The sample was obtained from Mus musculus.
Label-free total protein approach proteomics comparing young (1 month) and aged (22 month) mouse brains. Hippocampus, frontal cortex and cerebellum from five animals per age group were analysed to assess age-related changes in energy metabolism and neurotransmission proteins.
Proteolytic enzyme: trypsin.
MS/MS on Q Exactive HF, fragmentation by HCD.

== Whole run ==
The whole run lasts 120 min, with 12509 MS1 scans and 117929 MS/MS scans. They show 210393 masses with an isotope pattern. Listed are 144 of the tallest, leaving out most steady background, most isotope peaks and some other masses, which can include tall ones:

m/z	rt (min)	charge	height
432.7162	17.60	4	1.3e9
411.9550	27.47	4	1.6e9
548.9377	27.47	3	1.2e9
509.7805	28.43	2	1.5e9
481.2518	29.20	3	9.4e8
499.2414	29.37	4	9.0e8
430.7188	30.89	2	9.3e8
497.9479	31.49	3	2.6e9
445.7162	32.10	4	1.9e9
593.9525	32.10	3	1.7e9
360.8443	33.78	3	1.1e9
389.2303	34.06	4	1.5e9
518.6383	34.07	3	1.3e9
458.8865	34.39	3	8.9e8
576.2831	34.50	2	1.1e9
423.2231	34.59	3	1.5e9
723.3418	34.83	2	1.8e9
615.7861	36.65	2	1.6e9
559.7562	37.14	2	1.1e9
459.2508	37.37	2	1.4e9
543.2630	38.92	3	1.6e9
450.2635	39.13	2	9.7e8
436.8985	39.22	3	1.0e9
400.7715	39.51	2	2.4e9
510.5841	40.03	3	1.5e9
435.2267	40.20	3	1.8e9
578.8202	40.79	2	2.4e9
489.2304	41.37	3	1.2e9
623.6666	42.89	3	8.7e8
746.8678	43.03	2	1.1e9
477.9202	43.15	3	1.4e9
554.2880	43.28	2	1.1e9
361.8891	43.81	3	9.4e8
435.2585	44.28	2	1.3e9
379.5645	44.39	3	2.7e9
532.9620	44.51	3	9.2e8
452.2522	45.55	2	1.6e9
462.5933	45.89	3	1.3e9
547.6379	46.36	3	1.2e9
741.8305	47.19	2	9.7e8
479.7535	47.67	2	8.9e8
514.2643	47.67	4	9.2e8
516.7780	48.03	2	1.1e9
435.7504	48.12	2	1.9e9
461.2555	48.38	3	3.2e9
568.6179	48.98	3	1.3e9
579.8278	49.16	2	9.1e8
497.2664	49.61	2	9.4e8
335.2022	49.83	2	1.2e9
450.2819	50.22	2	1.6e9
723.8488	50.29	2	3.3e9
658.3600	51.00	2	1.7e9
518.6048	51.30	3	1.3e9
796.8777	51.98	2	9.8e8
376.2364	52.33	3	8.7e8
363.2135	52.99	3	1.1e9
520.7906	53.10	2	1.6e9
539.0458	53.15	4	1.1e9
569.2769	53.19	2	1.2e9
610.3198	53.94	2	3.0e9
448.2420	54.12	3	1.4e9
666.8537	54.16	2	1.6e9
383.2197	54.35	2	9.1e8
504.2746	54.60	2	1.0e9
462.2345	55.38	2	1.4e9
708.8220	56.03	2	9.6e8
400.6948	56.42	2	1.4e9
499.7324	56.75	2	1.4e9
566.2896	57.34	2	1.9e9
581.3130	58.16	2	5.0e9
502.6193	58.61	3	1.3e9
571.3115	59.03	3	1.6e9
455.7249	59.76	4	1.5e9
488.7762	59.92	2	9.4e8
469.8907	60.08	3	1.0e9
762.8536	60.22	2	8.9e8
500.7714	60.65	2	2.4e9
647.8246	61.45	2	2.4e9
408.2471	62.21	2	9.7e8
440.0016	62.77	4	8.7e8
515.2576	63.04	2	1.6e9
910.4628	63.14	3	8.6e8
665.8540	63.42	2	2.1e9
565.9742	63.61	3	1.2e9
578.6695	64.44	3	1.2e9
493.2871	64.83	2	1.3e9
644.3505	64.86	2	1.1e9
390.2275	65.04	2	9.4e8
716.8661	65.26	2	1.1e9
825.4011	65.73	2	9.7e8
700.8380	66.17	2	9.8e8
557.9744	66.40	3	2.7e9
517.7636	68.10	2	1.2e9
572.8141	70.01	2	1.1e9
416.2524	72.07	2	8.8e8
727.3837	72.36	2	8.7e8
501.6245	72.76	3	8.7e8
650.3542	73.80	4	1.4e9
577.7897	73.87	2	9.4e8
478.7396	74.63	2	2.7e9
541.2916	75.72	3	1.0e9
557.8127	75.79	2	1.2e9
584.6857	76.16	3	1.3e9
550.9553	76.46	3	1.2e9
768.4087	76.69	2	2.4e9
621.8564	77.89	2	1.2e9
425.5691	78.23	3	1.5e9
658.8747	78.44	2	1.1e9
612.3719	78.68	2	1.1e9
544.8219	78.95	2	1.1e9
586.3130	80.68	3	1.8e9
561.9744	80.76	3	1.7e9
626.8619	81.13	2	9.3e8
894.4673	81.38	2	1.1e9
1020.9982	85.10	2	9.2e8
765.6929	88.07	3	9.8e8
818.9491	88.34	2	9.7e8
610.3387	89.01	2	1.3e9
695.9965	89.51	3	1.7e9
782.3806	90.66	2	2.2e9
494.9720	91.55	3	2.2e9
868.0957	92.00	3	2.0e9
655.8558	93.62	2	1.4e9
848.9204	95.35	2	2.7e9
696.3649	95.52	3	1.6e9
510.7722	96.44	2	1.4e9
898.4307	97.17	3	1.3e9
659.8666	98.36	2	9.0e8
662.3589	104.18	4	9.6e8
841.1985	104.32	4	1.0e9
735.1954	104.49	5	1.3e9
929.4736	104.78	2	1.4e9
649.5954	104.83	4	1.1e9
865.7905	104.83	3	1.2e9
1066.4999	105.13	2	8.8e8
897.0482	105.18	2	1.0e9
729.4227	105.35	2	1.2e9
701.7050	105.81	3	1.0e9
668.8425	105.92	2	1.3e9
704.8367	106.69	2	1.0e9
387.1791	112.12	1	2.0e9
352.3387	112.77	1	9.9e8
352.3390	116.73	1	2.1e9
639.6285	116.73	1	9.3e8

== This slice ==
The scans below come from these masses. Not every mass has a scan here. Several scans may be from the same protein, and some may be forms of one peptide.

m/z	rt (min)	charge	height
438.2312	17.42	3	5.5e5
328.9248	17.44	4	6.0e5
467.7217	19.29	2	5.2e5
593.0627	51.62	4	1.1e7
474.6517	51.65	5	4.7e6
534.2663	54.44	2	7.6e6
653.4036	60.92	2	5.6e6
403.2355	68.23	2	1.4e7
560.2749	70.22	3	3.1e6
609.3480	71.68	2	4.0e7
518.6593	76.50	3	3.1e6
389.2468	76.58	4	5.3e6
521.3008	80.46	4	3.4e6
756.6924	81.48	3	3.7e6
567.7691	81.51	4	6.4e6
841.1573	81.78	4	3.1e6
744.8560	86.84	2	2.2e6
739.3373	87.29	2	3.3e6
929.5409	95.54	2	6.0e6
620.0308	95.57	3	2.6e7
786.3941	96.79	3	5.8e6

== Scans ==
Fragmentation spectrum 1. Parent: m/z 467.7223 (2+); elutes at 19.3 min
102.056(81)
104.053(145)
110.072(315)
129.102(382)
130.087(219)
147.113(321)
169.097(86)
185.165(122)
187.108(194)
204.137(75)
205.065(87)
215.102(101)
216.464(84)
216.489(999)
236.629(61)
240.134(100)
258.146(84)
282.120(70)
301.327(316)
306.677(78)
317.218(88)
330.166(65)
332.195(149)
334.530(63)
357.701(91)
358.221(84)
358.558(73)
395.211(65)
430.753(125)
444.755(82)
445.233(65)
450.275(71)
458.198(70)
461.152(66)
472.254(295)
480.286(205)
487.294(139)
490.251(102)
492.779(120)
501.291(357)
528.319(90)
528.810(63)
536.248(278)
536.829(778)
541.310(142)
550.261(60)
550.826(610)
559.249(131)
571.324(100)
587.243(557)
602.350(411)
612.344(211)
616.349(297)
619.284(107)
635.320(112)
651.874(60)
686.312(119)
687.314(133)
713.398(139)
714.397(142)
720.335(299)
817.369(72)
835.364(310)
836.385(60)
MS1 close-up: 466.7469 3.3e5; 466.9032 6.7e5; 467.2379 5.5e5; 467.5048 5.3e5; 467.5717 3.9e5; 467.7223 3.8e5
Possible peptides: {"VDTEDVEK": 0.99}
Protein: SUMO-activating enzyme subunit 1 (Sae1, Q9R1T2)
Interpreted peaks:
147.113,y1
490.251,y4
619.284,y5
720.335,y6
835.364,y7
215.102,b2
129.102,y1-18
130.087,y1-17
258.146,y2-18
817.369,y7-18
187.108,a2
102.056,immonium E
Probably mixed in: DREGEVTASHGLK, 3+, precursor 466.90. Ions: y3 317.218, b4 458.198, y5 541.310, b5 587.243, y6 612.344, b6 686.312

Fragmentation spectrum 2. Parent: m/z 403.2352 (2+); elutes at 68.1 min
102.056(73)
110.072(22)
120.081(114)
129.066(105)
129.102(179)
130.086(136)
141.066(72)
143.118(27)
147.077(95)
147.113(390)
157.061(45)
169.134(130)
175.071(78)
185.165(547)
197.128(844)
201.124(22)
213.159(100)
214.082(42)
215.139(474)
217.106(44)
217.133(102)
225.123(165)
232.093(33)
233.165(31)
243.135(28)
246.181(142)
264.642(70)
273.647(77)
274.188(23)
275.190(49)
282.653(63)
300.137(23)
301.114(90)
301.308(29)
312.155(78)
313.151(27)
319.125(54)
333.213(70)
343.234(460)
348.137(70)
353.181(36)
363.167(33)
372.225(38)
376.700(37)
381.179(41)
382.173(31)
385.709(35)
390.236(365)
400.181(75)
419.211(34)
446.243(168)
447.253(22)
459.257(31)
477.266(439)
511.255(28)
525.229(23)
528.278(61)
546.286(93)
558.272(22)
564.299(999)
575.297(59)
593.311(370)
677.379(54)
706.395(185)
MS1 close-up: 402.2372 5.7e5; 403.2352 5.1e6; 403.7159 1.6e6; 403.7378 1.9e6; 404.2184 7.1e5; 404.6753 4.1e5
Possible peptides: {"VLFCPVK": 0.99}
Protein: SUMO-activating enzyme subunit 1 (Sae1, Q9R1T2)
Interpreted peaks:
147.113,y1
246.181,y2
343.234,y3
446.243,y4
593.311,y5
706.395,y6
213.159,b2
129.102,y1-18
130.086,y1-17
185.165,a2
300.137,int(CPV)
348.137,int(FCP)
120.081,immonium F

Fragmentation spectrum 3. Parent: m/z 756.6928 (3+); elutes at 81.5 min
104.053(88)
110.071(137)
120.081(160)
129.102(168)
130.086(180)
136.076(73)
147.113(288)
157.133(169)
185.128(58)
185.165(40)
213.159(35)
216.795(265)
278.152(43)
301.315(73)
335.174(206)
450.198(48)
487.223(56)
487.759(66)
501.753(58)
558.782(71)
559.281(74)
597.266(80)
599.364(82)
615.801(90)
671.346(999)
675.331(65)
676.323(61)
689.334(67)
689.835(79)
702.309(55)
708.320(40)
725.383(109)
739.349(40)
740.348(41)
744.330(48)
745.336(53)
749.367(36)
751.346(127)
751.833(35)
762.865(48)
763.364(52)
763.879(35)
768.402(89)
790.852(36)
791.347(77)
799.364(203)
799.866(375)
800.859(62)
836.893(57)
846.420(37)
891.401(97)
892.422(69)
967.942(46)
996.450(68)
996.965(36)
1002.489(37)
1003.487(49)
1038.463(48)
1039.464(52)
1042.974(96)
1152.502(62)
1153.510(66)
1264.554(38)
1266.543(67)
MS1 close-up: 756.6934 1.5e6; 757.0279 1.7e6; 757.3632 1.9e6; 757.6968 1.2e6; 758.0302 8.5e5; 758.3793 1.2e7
Possible peptides: {"ALSQRDPPHNNFFFFDGMK": 0.99}
Protein: SUMO-activating enzyme subunit 1 (Sae1, Q9R1T2)
Interpreted peaks:
147.113,y1
278.152,y2
335.174,y3
450.198,y4
597.266,y5
744.330,y6
891.401,y7
1038.463,y8
1152.502,y9
1266.543,y10
702.309,y11(2+)
799.364,y13(2+)
185.128,b2
671.346,b6
768.402,b7
1002.489,b9
501.753,b9(2+)
558.782,b10(2+)
615.801,b11(2+)
689.334,b12(2+)
762.865,b13(2+)
129.102,y1-18
130.086,y1-17
790.852,y13-17(2+)
157.133,a2
487.223,int(SQRD)
104.053,immonium M
110.071,immonium H
120.081,immonium F
559.281,b10(2+) 13C
689.835,b12(2+) 13C
763.364,b13(2+) 13C
799.866,y13(2+) 13C
1039.464,y8 13C
1153.510,y9 13C

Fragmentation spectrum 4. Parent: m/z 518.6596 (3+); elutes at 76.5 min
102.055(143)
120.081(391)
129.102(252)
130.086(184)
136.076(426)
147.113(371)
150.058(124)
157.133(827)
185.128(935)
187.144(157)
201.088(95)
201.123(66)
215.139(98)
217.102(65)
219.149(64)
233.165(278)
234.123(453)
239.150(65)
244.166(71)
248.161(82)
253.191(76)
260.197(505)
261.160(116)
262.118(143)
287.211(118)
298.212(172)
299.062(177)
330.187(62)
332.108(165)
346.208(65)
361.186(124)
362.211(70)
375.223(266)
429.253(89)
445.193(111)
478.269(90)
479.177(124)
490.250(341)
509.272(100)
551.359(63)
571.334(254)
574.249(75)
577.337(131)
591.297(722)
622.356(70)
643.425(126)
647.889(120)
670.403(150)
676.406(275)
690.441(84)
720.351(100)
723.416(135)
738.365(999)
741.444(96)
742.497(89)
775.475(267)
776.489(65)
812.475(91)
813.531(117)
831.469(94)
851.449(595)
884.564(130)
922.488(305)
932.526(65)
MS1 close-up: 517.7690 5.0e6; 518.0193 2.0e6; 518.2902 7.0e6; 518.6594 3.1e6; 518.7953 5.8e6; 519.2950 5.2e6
Possible peptides: {"VRPFAVAAVLRNIK": 0.98}
Protein: Phenylalanine--tRNA ligase beta subunit (Farsb, Q9WUA2)
Interpreted peaks:
147.113,y1
260.197,y2
643.425,y5
742.497,y6
813.531,y7
884.564,y8
571.334,b5
670.403,b6
741.444,b7
812.475,b8
647.889,b12(2+)
129.102,y1-18
130.086,y1-17
239.150,b2-17
120.081,b2-17(2+)
Probably mixed in: LAIFTDDIK, 2+, precursor 518.29. Ions: b2 185.128, b3 298.212, y3 375.223, y4 490.250, y5 591.297, y6 738.365, y7 851.449, y8 922.488

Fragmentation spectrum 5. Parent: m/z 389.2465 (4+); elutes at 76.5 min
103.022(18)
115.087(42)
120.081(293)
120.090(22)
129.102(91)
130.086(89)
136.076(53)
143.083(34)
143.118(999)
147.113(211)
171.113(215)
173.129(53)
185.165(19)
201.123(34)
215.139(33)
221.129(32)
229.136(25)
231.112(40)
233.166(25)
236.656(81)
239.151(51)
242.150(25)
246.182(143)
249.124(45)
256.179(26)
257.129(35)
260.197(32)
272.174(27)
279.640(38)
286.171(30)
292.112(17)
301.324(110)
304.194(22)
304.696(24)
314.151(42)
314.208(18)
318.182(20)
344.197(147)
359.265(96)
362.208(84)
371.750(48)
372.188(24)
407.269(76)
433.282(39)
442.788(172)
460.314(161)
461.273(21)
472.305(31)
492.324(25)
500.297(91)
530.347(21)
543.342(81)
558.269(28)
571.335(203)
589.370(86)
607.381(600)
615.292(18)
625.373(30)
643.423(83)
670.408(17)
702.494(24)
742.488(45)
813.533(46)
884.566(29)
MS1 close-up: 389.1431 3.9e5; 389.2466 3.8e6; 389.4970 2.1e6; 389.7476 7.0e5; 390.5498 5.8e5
Same neutral mass as scan 4, in a different charge state and at about the same time. The peaks in common include scan 4's b5, b6, y1, y2, y5, y6, y7 and y8.
Possible peptides: {"VRPFAVAAVLRNIK": 0.99}
Protein: Phenylalanine--tRNA ligase beta subunit (Farsb, Q9WUA2)
Interpreted peaks:
147.113,y1
260.197,y2
530.347,y4
643.423,y5
742.488,y6
371.750,y6(2+)
813.533,y7
407.269,y7(2+)
884.566,y8
442.788,y8(2+)
492.324,y9(2+)
256.179,b2
500.297,b4
571.335,b5
286.171,b5(2+)
670.408,b6
129.102,y1-18
130.086,y1-17
239.151,b2-17
120.081,b2-17(2+)
472.305,a4
543.342,a5
242.150,int(AVA)
318.182,int(FAV)

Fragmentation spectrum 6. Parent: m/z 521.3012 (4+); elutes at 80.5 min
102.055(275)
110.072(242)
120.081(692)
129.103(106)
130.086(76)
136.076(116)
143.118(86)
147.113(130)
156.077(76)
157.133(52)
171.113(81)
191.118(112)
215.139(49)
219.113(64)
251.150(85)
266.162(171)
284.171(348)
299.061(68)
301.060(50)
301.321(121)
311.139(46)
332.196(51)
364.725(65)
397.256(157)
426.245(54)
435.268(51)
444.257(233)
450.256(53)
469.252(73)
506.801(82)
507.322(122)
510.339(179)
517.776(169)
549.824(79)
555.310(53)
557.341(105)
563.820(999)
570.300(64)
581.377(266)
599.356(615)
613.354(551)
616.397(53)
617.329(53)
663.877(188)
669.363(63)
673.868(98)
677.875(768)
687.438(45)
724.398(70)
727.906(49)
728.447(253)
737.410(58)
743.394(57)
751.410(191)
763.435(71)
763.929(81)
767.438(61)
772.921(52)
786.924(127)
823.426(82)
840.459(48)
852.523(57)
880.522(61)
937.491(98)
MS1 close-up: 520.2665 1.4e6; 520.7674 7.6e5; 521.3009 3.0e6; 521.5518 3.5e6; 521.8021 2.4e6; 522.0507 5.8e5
Possible peptides: {"RVTSIADRLNVEFALIHK": 0.99}
Protein: Ribose-phosphate pyrophosphokinase 2 (Prps2, Q9CS42)
Interpreted peaks:
147.113,y1
284.171,y2
397.256,y3
510.339,y4
581.377,y5
728.447,y6
364.725,y6(2+)
727.906,y12(2+)
763.435,y13(2+)
444.257,b4
557.341,b5
450.256,b8(2+)
506.801,b9(2+)
563.820,b10(2+)
613.354,b11(2+)
677.875,b12(2+)
751.410,b13(2+)
786.924,b14(2+)
129.103,y1-18
130.086,y1-17
266.162,y2-18
840.459,y7-17
120.081,b2-17(2+)
426.245,b4-18
555.310,b10-17(2+)
669.363,b12-17(2+)
191.118,int(FA-28)
219.113,int(FA)
251.150,int(IH)
332.196,int(FAL)
435.268,int(ALIH)
102.055,immonium E
110.072,immonium H

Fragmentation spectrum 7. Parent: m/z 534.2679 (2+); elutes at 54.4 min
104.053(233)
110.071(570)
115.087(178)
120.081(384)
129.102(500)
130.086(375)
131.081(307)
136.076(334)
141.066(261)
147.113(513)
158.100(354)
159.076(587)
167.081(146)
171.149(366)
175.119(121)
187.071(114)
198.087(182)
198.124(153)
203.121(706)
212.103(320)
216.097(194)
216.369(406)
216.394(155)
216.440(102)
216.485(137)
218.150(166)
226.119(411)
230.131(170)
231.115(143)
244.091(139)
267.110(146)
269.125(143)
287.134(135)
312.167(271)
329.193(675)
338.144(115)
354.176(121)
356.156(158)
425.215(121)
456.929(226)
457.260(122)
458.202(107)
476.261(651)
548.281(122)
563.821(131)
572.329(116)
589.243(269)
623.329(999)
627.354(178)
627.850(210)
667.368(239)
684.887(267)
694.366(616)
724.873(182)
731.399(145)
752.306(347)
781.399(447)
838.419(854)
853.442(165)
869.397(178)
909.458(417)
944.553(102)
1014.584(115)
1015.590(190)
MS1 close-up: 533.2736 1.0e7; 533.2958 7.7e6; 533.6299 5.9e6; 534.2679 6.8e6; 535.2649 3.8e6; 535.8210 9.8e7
Possible peptides: {"ASAGSAFFPGR": 0.99}
Protein: Phenylalanine--tRNA ligase beta subunit (Farsb, Q9WUA2)
Interpreted peaks:
175.119,y1
329.193,y3
476.261,y4
623.329,y5
312.167,y5(2+)
694.366,y6
781.399,y7
838.419,y8
909.458,y9
159.076,b2
287.134,b4
141.066,b2-18
212.103,b3-18
269.125,b4-18
356.156,b5-18
131.081,a2
198.087,int(SAG-18)
216.097,int(SAG)
120.081,immonium F

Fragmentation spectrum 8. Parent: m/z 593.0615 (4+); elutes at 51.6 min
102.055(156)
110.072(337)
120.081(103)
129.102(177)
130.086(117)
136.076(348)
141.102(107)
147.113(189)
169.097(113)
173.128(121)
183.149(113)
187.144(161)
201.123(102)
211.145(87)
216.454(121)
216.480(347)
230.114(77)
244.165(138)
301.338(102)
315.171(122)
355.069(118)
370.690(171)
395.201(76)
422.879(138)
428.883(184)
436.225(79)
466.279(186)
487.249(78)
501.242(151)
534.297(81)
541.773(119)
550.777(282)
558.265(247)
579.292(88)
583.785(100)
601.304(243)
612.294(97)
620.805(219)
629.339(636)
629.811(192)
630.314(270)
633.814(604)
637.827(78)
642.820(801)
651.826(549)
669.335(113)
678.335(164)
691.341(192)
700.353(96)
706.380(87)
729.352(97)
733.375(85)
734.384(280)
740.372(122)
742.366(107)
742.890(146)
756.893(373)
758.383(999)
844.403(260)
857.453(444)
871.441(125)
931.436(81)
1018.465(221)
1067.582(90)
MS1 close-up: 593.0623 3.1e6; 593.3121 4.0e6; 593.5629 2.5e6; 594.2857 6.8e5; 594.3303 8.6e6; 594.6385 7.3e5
Possible peptides: {"TRLEAYHTQTTPLVEYYRK": 0.99}
Protein: Adenylate kinase 2, mitochondrial (Ak2, Q9WTP6)
Interpreted peaks:
147.113,y1
466.279,y3
629.339,y4
315.171,y4(2+)
758.383,y5
857.453,y6
1067.582,y8
534.297,y8(2+)
734.384,b6
871.441,b7
436.225,b7(2+)
550.777,b9(2+)
601.304,b10(2+)
651.826,b11(2+)
700.353,b12(2+)
756.893,b13(2+)
129.102,y1-18
130.086,y1-17
740.372,y5-18
370.690,y5-18(2+)
541.773,b9-18(2+)
642.820,b11-18(2+)
691.341,b12-18(2+)
183.149,int(PL-28)
211.145,int(PL)
230.114,int(TQ)
102.055,immonium E
110.072,immonium H
136.076,immonium Y

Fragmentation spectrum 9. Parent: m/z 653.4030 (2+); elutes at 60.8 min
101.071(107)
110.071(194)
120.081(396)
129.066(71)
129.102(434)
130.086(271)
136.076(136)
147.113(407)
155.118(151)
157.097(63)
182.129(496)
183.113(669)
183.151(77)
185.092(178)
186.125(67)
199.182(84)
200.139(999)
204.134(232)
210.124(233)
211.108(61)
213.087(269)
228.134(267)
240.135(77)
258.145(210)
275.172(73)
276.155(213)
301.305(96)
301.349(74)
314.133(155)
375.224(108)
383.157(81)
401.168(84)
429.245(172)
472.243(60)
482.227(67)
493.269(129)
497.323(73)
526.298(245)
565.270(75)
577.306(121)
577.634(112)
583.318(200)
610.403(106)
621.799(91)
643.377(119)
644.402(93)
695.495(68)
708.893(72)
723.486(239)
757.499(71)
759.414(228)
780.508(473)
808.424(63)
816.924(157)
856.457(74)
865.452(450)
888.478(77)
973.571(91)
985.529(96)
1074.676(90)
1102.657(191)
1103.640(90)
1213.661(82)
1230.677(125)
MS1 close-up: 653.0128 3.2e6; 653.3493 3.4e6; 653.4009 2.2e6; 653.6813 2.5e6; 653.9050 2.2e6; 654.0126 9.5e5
Possible peptides: {"GIRAVLLGPPGAGK": 0.99}
Protein: Adenylate kinase 2, mitochondrial (Ak2, Q9WTP6)
Interpreted peaks:
147.113,y1
204.134,y2
275.172,y3
429.245,y5
526.298,y6
583.318,y7
497.323,b5
610.403,b6
723.486,b7
780.508,b8
129.102,y1-18
130.086,y1-17
186.125,y2-18
258.145,y3-17
695.495,a7
644.402,p-18(2+)

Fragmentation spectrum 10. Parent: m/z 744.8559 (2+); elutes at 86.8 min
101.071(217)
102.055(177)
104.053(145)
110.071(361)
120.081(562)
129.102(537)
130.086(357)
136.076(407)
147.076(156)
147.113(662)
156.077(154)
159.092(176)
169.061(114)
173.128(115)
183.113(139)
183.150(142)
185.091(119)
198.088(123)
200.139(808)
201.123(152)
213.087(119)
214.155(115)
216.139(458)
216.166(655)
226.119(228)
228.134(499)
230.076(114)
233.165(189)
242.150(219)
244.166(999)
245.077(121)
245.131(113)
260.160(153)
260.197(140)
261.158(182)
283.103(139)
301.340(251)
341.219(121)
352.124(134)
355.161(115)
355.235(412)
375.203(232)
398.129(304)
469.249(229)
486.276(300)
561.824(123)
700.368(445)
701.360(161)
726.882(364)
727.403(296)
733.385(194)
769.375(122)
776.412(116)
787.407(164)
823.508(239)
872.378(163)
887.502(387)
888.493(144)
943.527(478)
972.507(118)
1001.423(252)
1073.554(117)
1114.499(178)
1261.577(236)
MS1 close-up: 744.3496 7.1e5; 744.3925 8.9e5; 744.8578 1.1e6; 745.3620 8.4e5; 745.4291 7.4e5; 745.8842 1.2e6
Possible peptides: {"NIFIECTGTDFTK": 0.99}
Protein: Phenylalanine--tRNA ligase beta subunit (Farsb, Q9WUA2)
Interpreted peaks:
147.113,y1
769.375,y7
872.378,y8
1001.423,y9
1114.499,y10
1261.577,y11
228.134,b2
375.203,b3
129.102,y1-18
130.086,y1-17
200.139,a2
102.055,immonium E
120.081,immonium F

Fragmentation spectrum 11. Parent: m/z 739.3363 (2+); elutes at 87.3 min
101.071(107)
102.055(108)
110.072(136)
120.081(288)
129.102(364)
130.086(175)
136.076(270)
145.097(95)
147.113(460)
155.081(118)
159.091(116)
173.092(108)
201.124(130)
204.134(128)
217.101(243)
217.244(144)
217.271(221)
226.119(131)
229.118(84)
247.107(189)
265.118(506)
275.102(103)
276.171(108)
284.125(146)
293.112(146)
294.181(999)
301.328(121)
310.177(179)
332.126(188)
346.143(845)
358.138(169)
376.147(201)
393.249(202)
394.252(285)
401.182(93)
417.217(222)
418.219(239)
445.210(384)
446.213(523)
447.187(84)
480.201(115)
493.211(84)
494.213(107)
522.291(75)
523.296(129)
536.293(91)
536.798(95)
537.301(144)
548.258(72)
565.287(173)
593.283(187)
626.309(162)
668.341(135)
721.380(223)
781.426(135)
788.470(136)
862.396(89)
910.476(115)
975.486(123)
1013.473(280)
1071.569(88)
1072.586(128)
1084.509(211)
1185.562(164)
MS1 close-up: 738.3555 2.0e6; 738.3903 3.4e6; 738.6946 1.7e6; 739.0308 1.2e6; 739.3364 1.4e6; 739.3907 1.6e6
Possible peptides: {"EYTACELMNIYK": 0.99}
Protein: Phenylalanine--tRNA ligase beta subunit (Farsb, Q9WUA2)
Interpreted peaks:
147.113,y1
310.177,y2
537.301,y4
668.341,y5
781.426,y6
910.476,y7
1013.473,y8
1084.509,y9
1185.562,y10
593.283,y10(2+)
293.112,b2
129.102,y1-18
130.086,y1-17
275.102,b2-18
376.147,b3-18
447.187,b4-18
102.055,a1
265.118,a2
346.143,int(CEL)
136.076,immonium Y

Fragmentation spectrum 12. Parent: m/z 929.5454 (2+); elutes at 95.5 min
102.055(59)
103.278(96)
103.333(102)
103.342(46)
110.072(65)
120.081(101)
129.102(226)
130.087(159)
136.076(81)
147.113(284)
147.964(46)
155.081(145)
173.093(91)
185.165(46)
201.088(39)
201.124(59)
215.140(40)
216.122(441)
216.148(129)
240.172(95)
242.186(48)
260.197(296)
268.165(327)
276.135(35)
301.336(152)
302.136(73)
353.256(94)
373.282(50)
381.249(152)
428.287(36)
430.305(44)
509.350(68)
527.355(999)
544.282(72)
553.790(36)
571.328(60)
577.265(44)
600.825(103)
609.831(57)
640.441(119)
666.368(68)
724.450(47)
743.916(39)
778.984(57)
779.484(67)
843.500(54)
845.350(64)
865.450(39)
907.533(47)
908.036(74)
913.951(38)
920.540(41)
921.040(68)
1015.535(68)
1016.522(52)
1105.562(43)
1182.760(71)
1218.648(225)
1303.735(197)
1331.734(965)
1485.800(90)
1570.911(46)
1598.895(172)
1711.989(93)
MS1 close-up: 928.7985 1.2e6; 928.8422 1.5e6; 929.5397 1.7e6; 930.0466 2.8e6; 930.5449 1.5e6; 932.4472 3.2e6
Possible peptides: {"TAEFQVARTTLLPGLLK": 0.99}
Protein: Phenylalanine--tRNA ligase beta subunit (Farsb, Q9WUA2)
Interpreted peaks:
147.113,y1
260.197,y2
373.282,y3
430.305,y4
527.355,y5
640.441,y6
1182.760,y11
778.984,y14(2+)
843.500,y15(2+)
173.093,b2
302.136,b3
577.265,b5
1105.562,b10
1218.648,b11
609.831,b11(2+)
1331.734,b12
666.368,b12(2+)
1485.800,b14
1598.895,b15
1711.989,b16
129.102,y1-18
130.087,y1-17
242.186,y2-18
155.081,b2-18
544.282,b10-18(2+)
600.825,b11-18(2+)
1303.735,a12
920.540,p-18(2+)
921.040,p-17(2+)
201.088,int(AE)
215.140,int(TL)
268.165,int(LPG)
276.135,int(FQ)
381.249,int(LLPG)
102.055,immonium E
120.081,immonium F
779.484,y14(2+) 13C

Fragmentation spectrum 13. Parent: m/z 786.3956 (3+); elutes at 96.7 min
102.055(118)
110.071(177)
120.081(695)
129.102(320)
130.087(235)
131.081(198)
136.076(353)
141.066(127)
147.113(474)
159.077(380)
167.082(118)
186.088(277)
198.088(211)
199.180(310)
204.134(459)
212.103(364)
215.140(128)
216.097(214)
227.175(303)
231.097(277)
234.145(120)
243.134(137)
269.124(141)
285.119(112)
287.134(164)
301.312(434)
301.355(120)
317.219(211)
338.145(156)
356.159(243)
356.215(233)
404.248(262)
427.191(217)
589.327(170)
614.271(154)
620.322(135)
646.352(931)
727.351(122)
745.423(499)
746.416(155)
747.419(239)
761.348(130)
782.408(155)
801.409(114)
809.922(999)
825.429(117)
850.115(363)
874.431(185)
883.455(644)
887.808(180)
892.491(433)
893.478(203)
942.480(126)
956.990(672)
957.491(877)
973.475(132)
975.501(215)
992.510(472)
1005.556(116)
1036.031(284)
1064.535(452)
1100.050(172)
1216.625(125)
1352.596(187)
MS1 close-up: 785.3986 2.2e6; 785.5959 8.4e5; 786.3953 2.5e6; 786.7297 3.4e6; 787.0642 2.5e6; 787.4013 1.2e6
Compared with scan 7, this peptide measures about 1289.64 Da heavier. The peaks in common include that scan's b2 and b4. Moved by the same mass, divided by the ion's charge: scan 7's y5(2+) to 956.990 (y18(2+) here).
Possible peptides: {"ASAGSAFFPGRCAEIFVGGQSIGK": 0.99}
Protein: Phenylalanine--tRNA ligase beta subunit (Farsb, Q9WUA2)
Interpreted peaks:
147.113,y1
204.134,y2
317.219,y3
404.248,y4
589.327,y6
646.352,y7
745.423,y8
892.491,y9
809.922,y16(2+)
883.455,y17(2+)
956.990,y18(2+)
992.510,y19(2+)
1036.031,y20(2+)
1064.535,y21(2+)
1100.050,y22(2+)
159.077,b2
287.134,b4
1352.596,b14
129.102,y1-18
130.087,y1-17
801.409,y16-17(2+)
141.066,b2-18
212.103,b3-18
269.124,b4-18
356.159,b5-18
427.191,b6-18
131.081,a2
186.088,int(GQ)
198.088,int(QS-18)
215.140,int(EI-28)
216.097,int(QS)
243.134,int(EI)
614.271,int(PGRCAE)
102.055,immonium E
120.081,immonium F
957.491,y18(2+) 13C

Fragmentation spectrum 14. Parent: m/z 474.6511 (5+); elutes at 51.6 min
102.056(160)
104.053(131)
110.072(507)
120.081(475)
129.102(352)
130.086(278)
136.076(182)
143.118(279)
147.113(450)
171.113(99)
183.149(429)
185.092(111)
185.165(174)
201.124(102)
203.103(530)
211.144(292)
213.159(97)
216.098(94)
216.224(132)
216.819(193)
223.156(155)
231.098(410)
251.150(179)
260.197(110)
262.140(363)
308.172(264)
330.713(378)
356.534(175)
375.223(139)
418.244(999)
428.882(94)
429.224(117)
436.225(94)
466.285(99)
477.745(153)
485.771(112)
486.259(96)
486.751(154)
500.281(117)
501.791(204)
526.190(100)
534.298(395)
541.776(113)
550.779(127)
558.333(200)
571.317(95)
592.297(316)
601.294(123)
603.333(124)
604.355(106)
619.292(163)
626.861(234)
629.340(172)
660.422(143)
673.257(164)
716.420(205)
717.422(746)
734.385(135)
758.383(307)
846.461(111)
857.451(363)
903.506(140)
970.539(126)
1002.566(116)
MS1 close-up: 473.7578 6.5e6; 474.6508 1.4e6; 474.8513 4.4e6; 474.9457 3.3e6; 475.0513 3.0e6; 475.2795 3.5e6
Same neutral mass as scan 8, at another charge and at about the same time. Recurring here: scan 8's b7(2+), b9(2+), b10(2+), y1, y4, y5, y6 and y8(2+).
Possible peptides: {"TRLEAYHTQTTPLVEYYRK": 0.99}
Protein: Adenylate kinase 2, mitochondrial (Ak2, Q9WTP6)
Interpreted peaks:
147.113,y1
629.340,y4
758.383,y5
857.451,y6
429.224,y6(2+)
970.539,y7
485.771,y7(2+)
534.298,y8(2+)
356.534,y8(3+)
500.281,b4
571.317,b5
734.385,b6
436.225,b7(2+)
486.751,b8(2+)
550.779,b9(2+)
601.294,b10(2+)
129.102,y1-18
130.086,y1-17
477.745,b8-18(2+)
541.776,b9-18(2+)
592.297,b10-18(2+)
102.056,immonium E
110.072,immonium H
136.076,immonium Y

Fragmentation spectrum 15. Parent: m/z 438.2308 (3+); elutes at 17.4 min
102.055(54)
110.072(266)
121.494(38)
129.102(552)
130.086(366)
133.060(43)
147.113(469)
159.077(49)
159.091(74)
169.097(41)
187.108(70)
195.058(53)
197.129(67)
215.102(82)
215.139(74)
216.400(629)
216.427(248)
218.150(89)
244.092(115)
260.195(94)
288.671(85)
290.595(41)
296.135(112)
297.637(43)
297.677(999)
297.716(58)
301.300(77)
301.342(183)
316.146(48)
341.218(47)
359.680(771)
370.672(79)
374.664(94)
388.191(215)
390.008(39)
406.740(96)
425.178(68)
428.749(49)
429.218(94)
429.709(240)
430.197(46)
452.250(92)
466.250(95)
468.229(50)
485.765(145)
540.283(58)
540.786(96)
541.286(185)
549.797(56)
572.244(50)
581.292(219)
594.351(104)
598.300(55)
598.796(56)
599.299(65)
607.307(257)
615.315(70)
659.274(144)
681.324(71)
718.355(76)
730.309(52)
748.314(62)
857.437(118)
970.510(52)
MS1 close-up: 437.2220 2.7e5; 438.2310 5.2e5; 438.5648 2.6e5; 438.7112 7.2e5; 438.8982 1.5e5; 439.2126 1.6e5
Possible peptides: {"VDQICHRNSIK": 0.99}
Protein: SUMO-activating enzyme subunit 1 (Sae1, Q9R1T2)
Interpreted peaks:
147.113,y1
260.195,y2
857.437,y7
429.218,y7(2+)
970.510,y8
485.765,y8(2+)
549.797,y9(2+)
607.307,y10(2+)
215.102,b2
129.102,y1-18
130.086,y1-17
540.786,y9-18(2+)
541.286,y9-17(2+)
598.300,y10-18(2+)
598.796,y10-17(2+)
187.108,a2
110.072,immonium H
599.299,y10-17(2+) 13C

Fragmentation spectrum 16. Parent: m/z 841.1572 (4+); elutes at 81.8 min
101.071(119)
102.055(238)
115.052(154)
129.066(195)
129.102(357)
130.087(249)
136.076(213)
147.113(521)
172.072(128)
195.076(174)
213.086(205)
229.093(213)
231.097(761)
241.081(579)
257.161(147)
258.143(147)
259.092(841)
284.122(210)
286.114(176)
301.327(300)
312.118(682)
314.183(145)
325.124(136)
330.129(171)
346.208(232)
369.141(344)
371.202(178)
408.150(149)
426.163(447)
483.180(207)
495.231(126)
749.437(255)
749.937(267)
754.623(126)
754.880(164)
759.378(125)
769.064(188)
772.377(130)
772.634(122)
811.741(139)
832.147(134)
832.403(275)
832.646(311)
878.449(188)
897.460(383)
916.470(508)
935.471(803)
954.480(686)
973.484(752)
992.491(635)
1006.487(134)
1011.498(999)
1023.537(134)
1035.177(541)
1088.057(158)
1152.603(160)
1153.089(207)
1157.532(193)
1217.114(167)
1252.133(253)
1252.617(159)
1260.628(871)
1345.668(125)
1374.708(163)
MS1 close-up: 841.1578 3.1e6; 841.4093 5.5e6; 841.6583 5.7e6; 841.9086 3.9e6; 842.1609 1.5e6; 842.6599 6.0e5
Possible peptides: {"EEAGGGGGGGISEEEAAQYDRQIRLWGLEAQK": 0.99}
Protein: SUMO-activating enzyme subunit 1 (Sae1, Q9R1T2)
Interpreted peaks:
147.113,y1
346.208,y3
749.437,y12(2+)
1023.537,y17(2+)
1088.057,y18(2+)
1217.114,y20(2+)
811.741,y20(3+)
1260.628,y21(2+)
878.449,y22(3+)
1345.668,y23(2+)
897.460,y23(3+)
916.470,y24(3+)
935.471,y25(3+)
954.480,y26(3+)
973.484,y27(3+)
992.491,y28(3+)
1011.498,y29(3+)
1035.177,y30(3+)
259.092,b2
330.129,b3
129.102,y1-18
130.087,y1-17
257.161,y2-18
258.143,y2-17
241.081,b2-18
312.118,b3-18
369.141,b4-18
426.163,b5-18
483.180,b6-18
102.055,a1
231.097,a2
115.052,int(GG)
129.066,int(AG)
172.072,int(GGG)
229.093,int(GGGG)
101.071,immonium Q
136.076,immonium Y
749.937,y12(2+) 13C

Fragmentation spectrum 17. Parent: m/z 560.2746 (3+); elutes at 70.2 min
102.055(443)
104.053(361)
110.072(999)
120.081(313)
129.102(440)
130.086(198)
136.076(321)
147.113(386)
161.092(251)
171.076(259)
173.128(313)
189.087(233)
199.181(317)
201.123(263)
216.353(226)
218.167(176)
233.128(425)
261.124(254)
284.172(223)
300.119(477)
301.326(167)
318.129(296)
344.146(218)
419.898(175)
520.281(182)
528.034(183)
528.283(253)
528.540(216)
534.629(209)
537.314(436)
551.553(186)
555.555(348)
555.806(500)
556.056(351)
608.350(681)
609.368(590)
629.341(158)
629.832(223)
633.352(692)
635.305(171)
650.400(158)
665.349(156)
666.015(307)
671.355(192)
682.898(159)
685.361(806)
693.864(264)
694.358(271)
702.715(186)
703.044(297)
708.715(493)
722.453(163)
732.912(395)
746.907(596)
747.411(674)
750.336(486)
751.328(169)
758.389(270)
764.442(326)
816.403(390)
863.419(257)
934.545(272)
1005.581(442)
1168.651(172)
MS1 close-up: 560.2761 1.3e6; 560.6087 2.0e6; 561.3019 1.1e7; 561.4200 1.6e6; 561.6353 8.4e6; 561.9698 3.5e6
Possible peptides: {"TVRQAEMLDDLMEK": 0.99}
Protein: Adenylate kinase 2, mitochondrial (Ak2, Q9WTP6)
Interpreted peaks:
147.113,y1
520.281,y4
635.305,y5
750.336,y6
863.419,y7
201.123,b2
685.361,b6
816.403,b7
129.102,y1-18
130.086,y1-17
173.128,a2
102.055,immonium E
104.053,immonium M

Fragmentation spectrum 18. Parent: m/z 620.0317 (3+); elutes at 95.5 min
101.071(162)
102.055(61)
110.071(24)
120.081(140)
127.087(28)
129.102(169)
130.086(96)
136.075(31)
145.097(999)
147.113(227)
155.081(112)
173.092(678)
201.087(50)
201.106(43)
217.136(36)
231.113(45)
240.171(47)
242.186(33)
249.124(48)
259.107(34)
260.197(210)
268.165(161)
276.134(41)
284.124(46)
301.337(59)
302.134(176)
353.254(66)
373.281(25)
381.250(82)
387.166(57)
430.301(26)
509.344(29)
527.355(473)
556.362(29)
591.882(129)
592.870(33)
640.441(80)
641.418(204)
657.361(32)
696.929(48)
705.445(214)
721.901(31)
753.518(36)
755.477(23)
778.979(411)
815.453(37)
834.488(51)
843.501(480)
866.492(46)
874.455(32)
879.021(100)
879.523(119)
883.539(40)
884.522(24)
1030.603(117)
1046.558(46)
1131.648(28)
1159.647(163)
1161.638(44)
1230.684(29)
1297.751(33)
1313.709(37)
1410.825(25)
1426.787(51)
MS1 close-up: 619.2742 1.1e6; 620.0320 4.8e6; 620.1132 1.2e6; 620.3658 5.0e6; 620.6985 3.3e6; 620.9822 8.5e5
Same neutral mass as scan 12, in a different charge state and at about the same time. The peaks in common include scan 12's y1, y2, y3, y4, y5, y6, y14(2+) and y15(2+).
Possible peptides: {"TAEFQVARTTLLPGLLK": 0.99}
Protein: Phenylalanine--tRNA ligase beta subunit (Farsb, Q9WUA2)
Interpreted peaks:
147.113,y1
260.197,y2
373.281,y3
430.301,y4
527.355,y5
640.441,y6
753.518,y7
556.362,y10(2+)
591.882,y11(2+)
641.418,y12(2+)
705.445,y13(2+)
778.979,y14(2+)
843.501,y15(2+)
879.021,y16(2+)
173.092,b2
302.134,b3
129.102,y1-18
130.086,y1-17
242.186,y2-18
696.929,y13-17(2+)
834.488,y15-18(2+)
155.081,b2-18
284.124,b3-18
1313.709,b12-18
657.361,b12-18(2+)
145.097,a2
201.087,int(AE)
268.165,int(LPG)
276.134,int(FQ)
381.250,int(LLPG)
101.071,immonium Q
102.055,immonium E
120.081,immonium F
879.523,y16(2+) 13C

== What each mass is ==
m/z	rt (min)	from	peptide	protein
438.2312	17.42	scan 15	VDQICHRNSIK	Sae1
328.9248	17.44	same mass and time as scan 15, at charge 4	VDQICHRNSIK	Sae1
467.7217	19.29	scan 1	VDTEDVEK	Sae1
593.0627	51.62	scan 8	TRLEAYHTQTTPLVEYYRK	Ak2
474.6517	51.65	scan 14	TRLEAYHTQTTPLVEYYRK	Ak2
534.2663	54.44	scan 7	ASAGSAFFPGR	Farsb
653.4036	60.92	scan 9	GIRAVLLGPPGAGK	Ak2
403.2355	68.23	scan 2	VLFCPVK	Sae1
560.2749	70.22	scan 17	TVRQAEMLDDLMEK	Ak2
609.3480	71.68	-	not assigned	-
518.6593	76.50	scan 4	VRPFAVAAVLRNIK	Farsb
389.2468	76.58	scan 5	VRPFAVAAVLRNIK	Farsb
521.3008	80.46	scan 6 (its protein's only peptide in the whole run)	RVTSIADRLNVEFALIHK	Prps2 (rests on one peptide)
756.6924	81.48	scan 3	ALSQRDPPHNNFFFFDGMK	Sae1
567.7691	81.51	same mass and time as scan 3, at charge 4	ALSQRDPPHNNFFFFDGMK	Sae1
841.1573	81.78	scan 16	EEAGGGGGGGISEEEAAQYDRQIRLWGLEAQK	Sae1
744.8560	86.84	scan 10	NIFIECTGTDFTK	Farsb
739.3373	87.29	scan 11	EYTACELMNIYK	Farsb
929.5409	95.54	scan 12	TAEFQVARTTLLPGLLK	Farsb
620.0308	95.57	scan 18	TAEFQVARTTLLPGLLK	Farsb
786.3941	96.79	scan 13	ASAGSAFFPGRCAEIFVGGQSIGK	Farsb

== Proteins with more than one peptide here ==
- Scans 1, 2, 3, 15 and 16: 5 peptides of SUMO-activating enzyme subunit 1 (Sae1, Q9R1T2). These scans cover residues 5-36, 114-121, 146-156, 215-221 and 321-339 of its 350 residues.
- Scans 4, 5, 7, 10, 11, 12, 13 and 18: 6 peptides of Phenylalanine--tRNA ligase beta subunit (Farsb, Q9WUA2). These scans cover residues 117-130, 191-202, 250-262, 444-460 and 537-560 of its 589 residues.
- Scans 8, 9, 14 and 17: 3 peptides of Adenylate kinase 2, mitochondrial (Ak2, Q9WTP6). These scans cover residues 15-28, 104-117 and 185-203 of its 239 residues.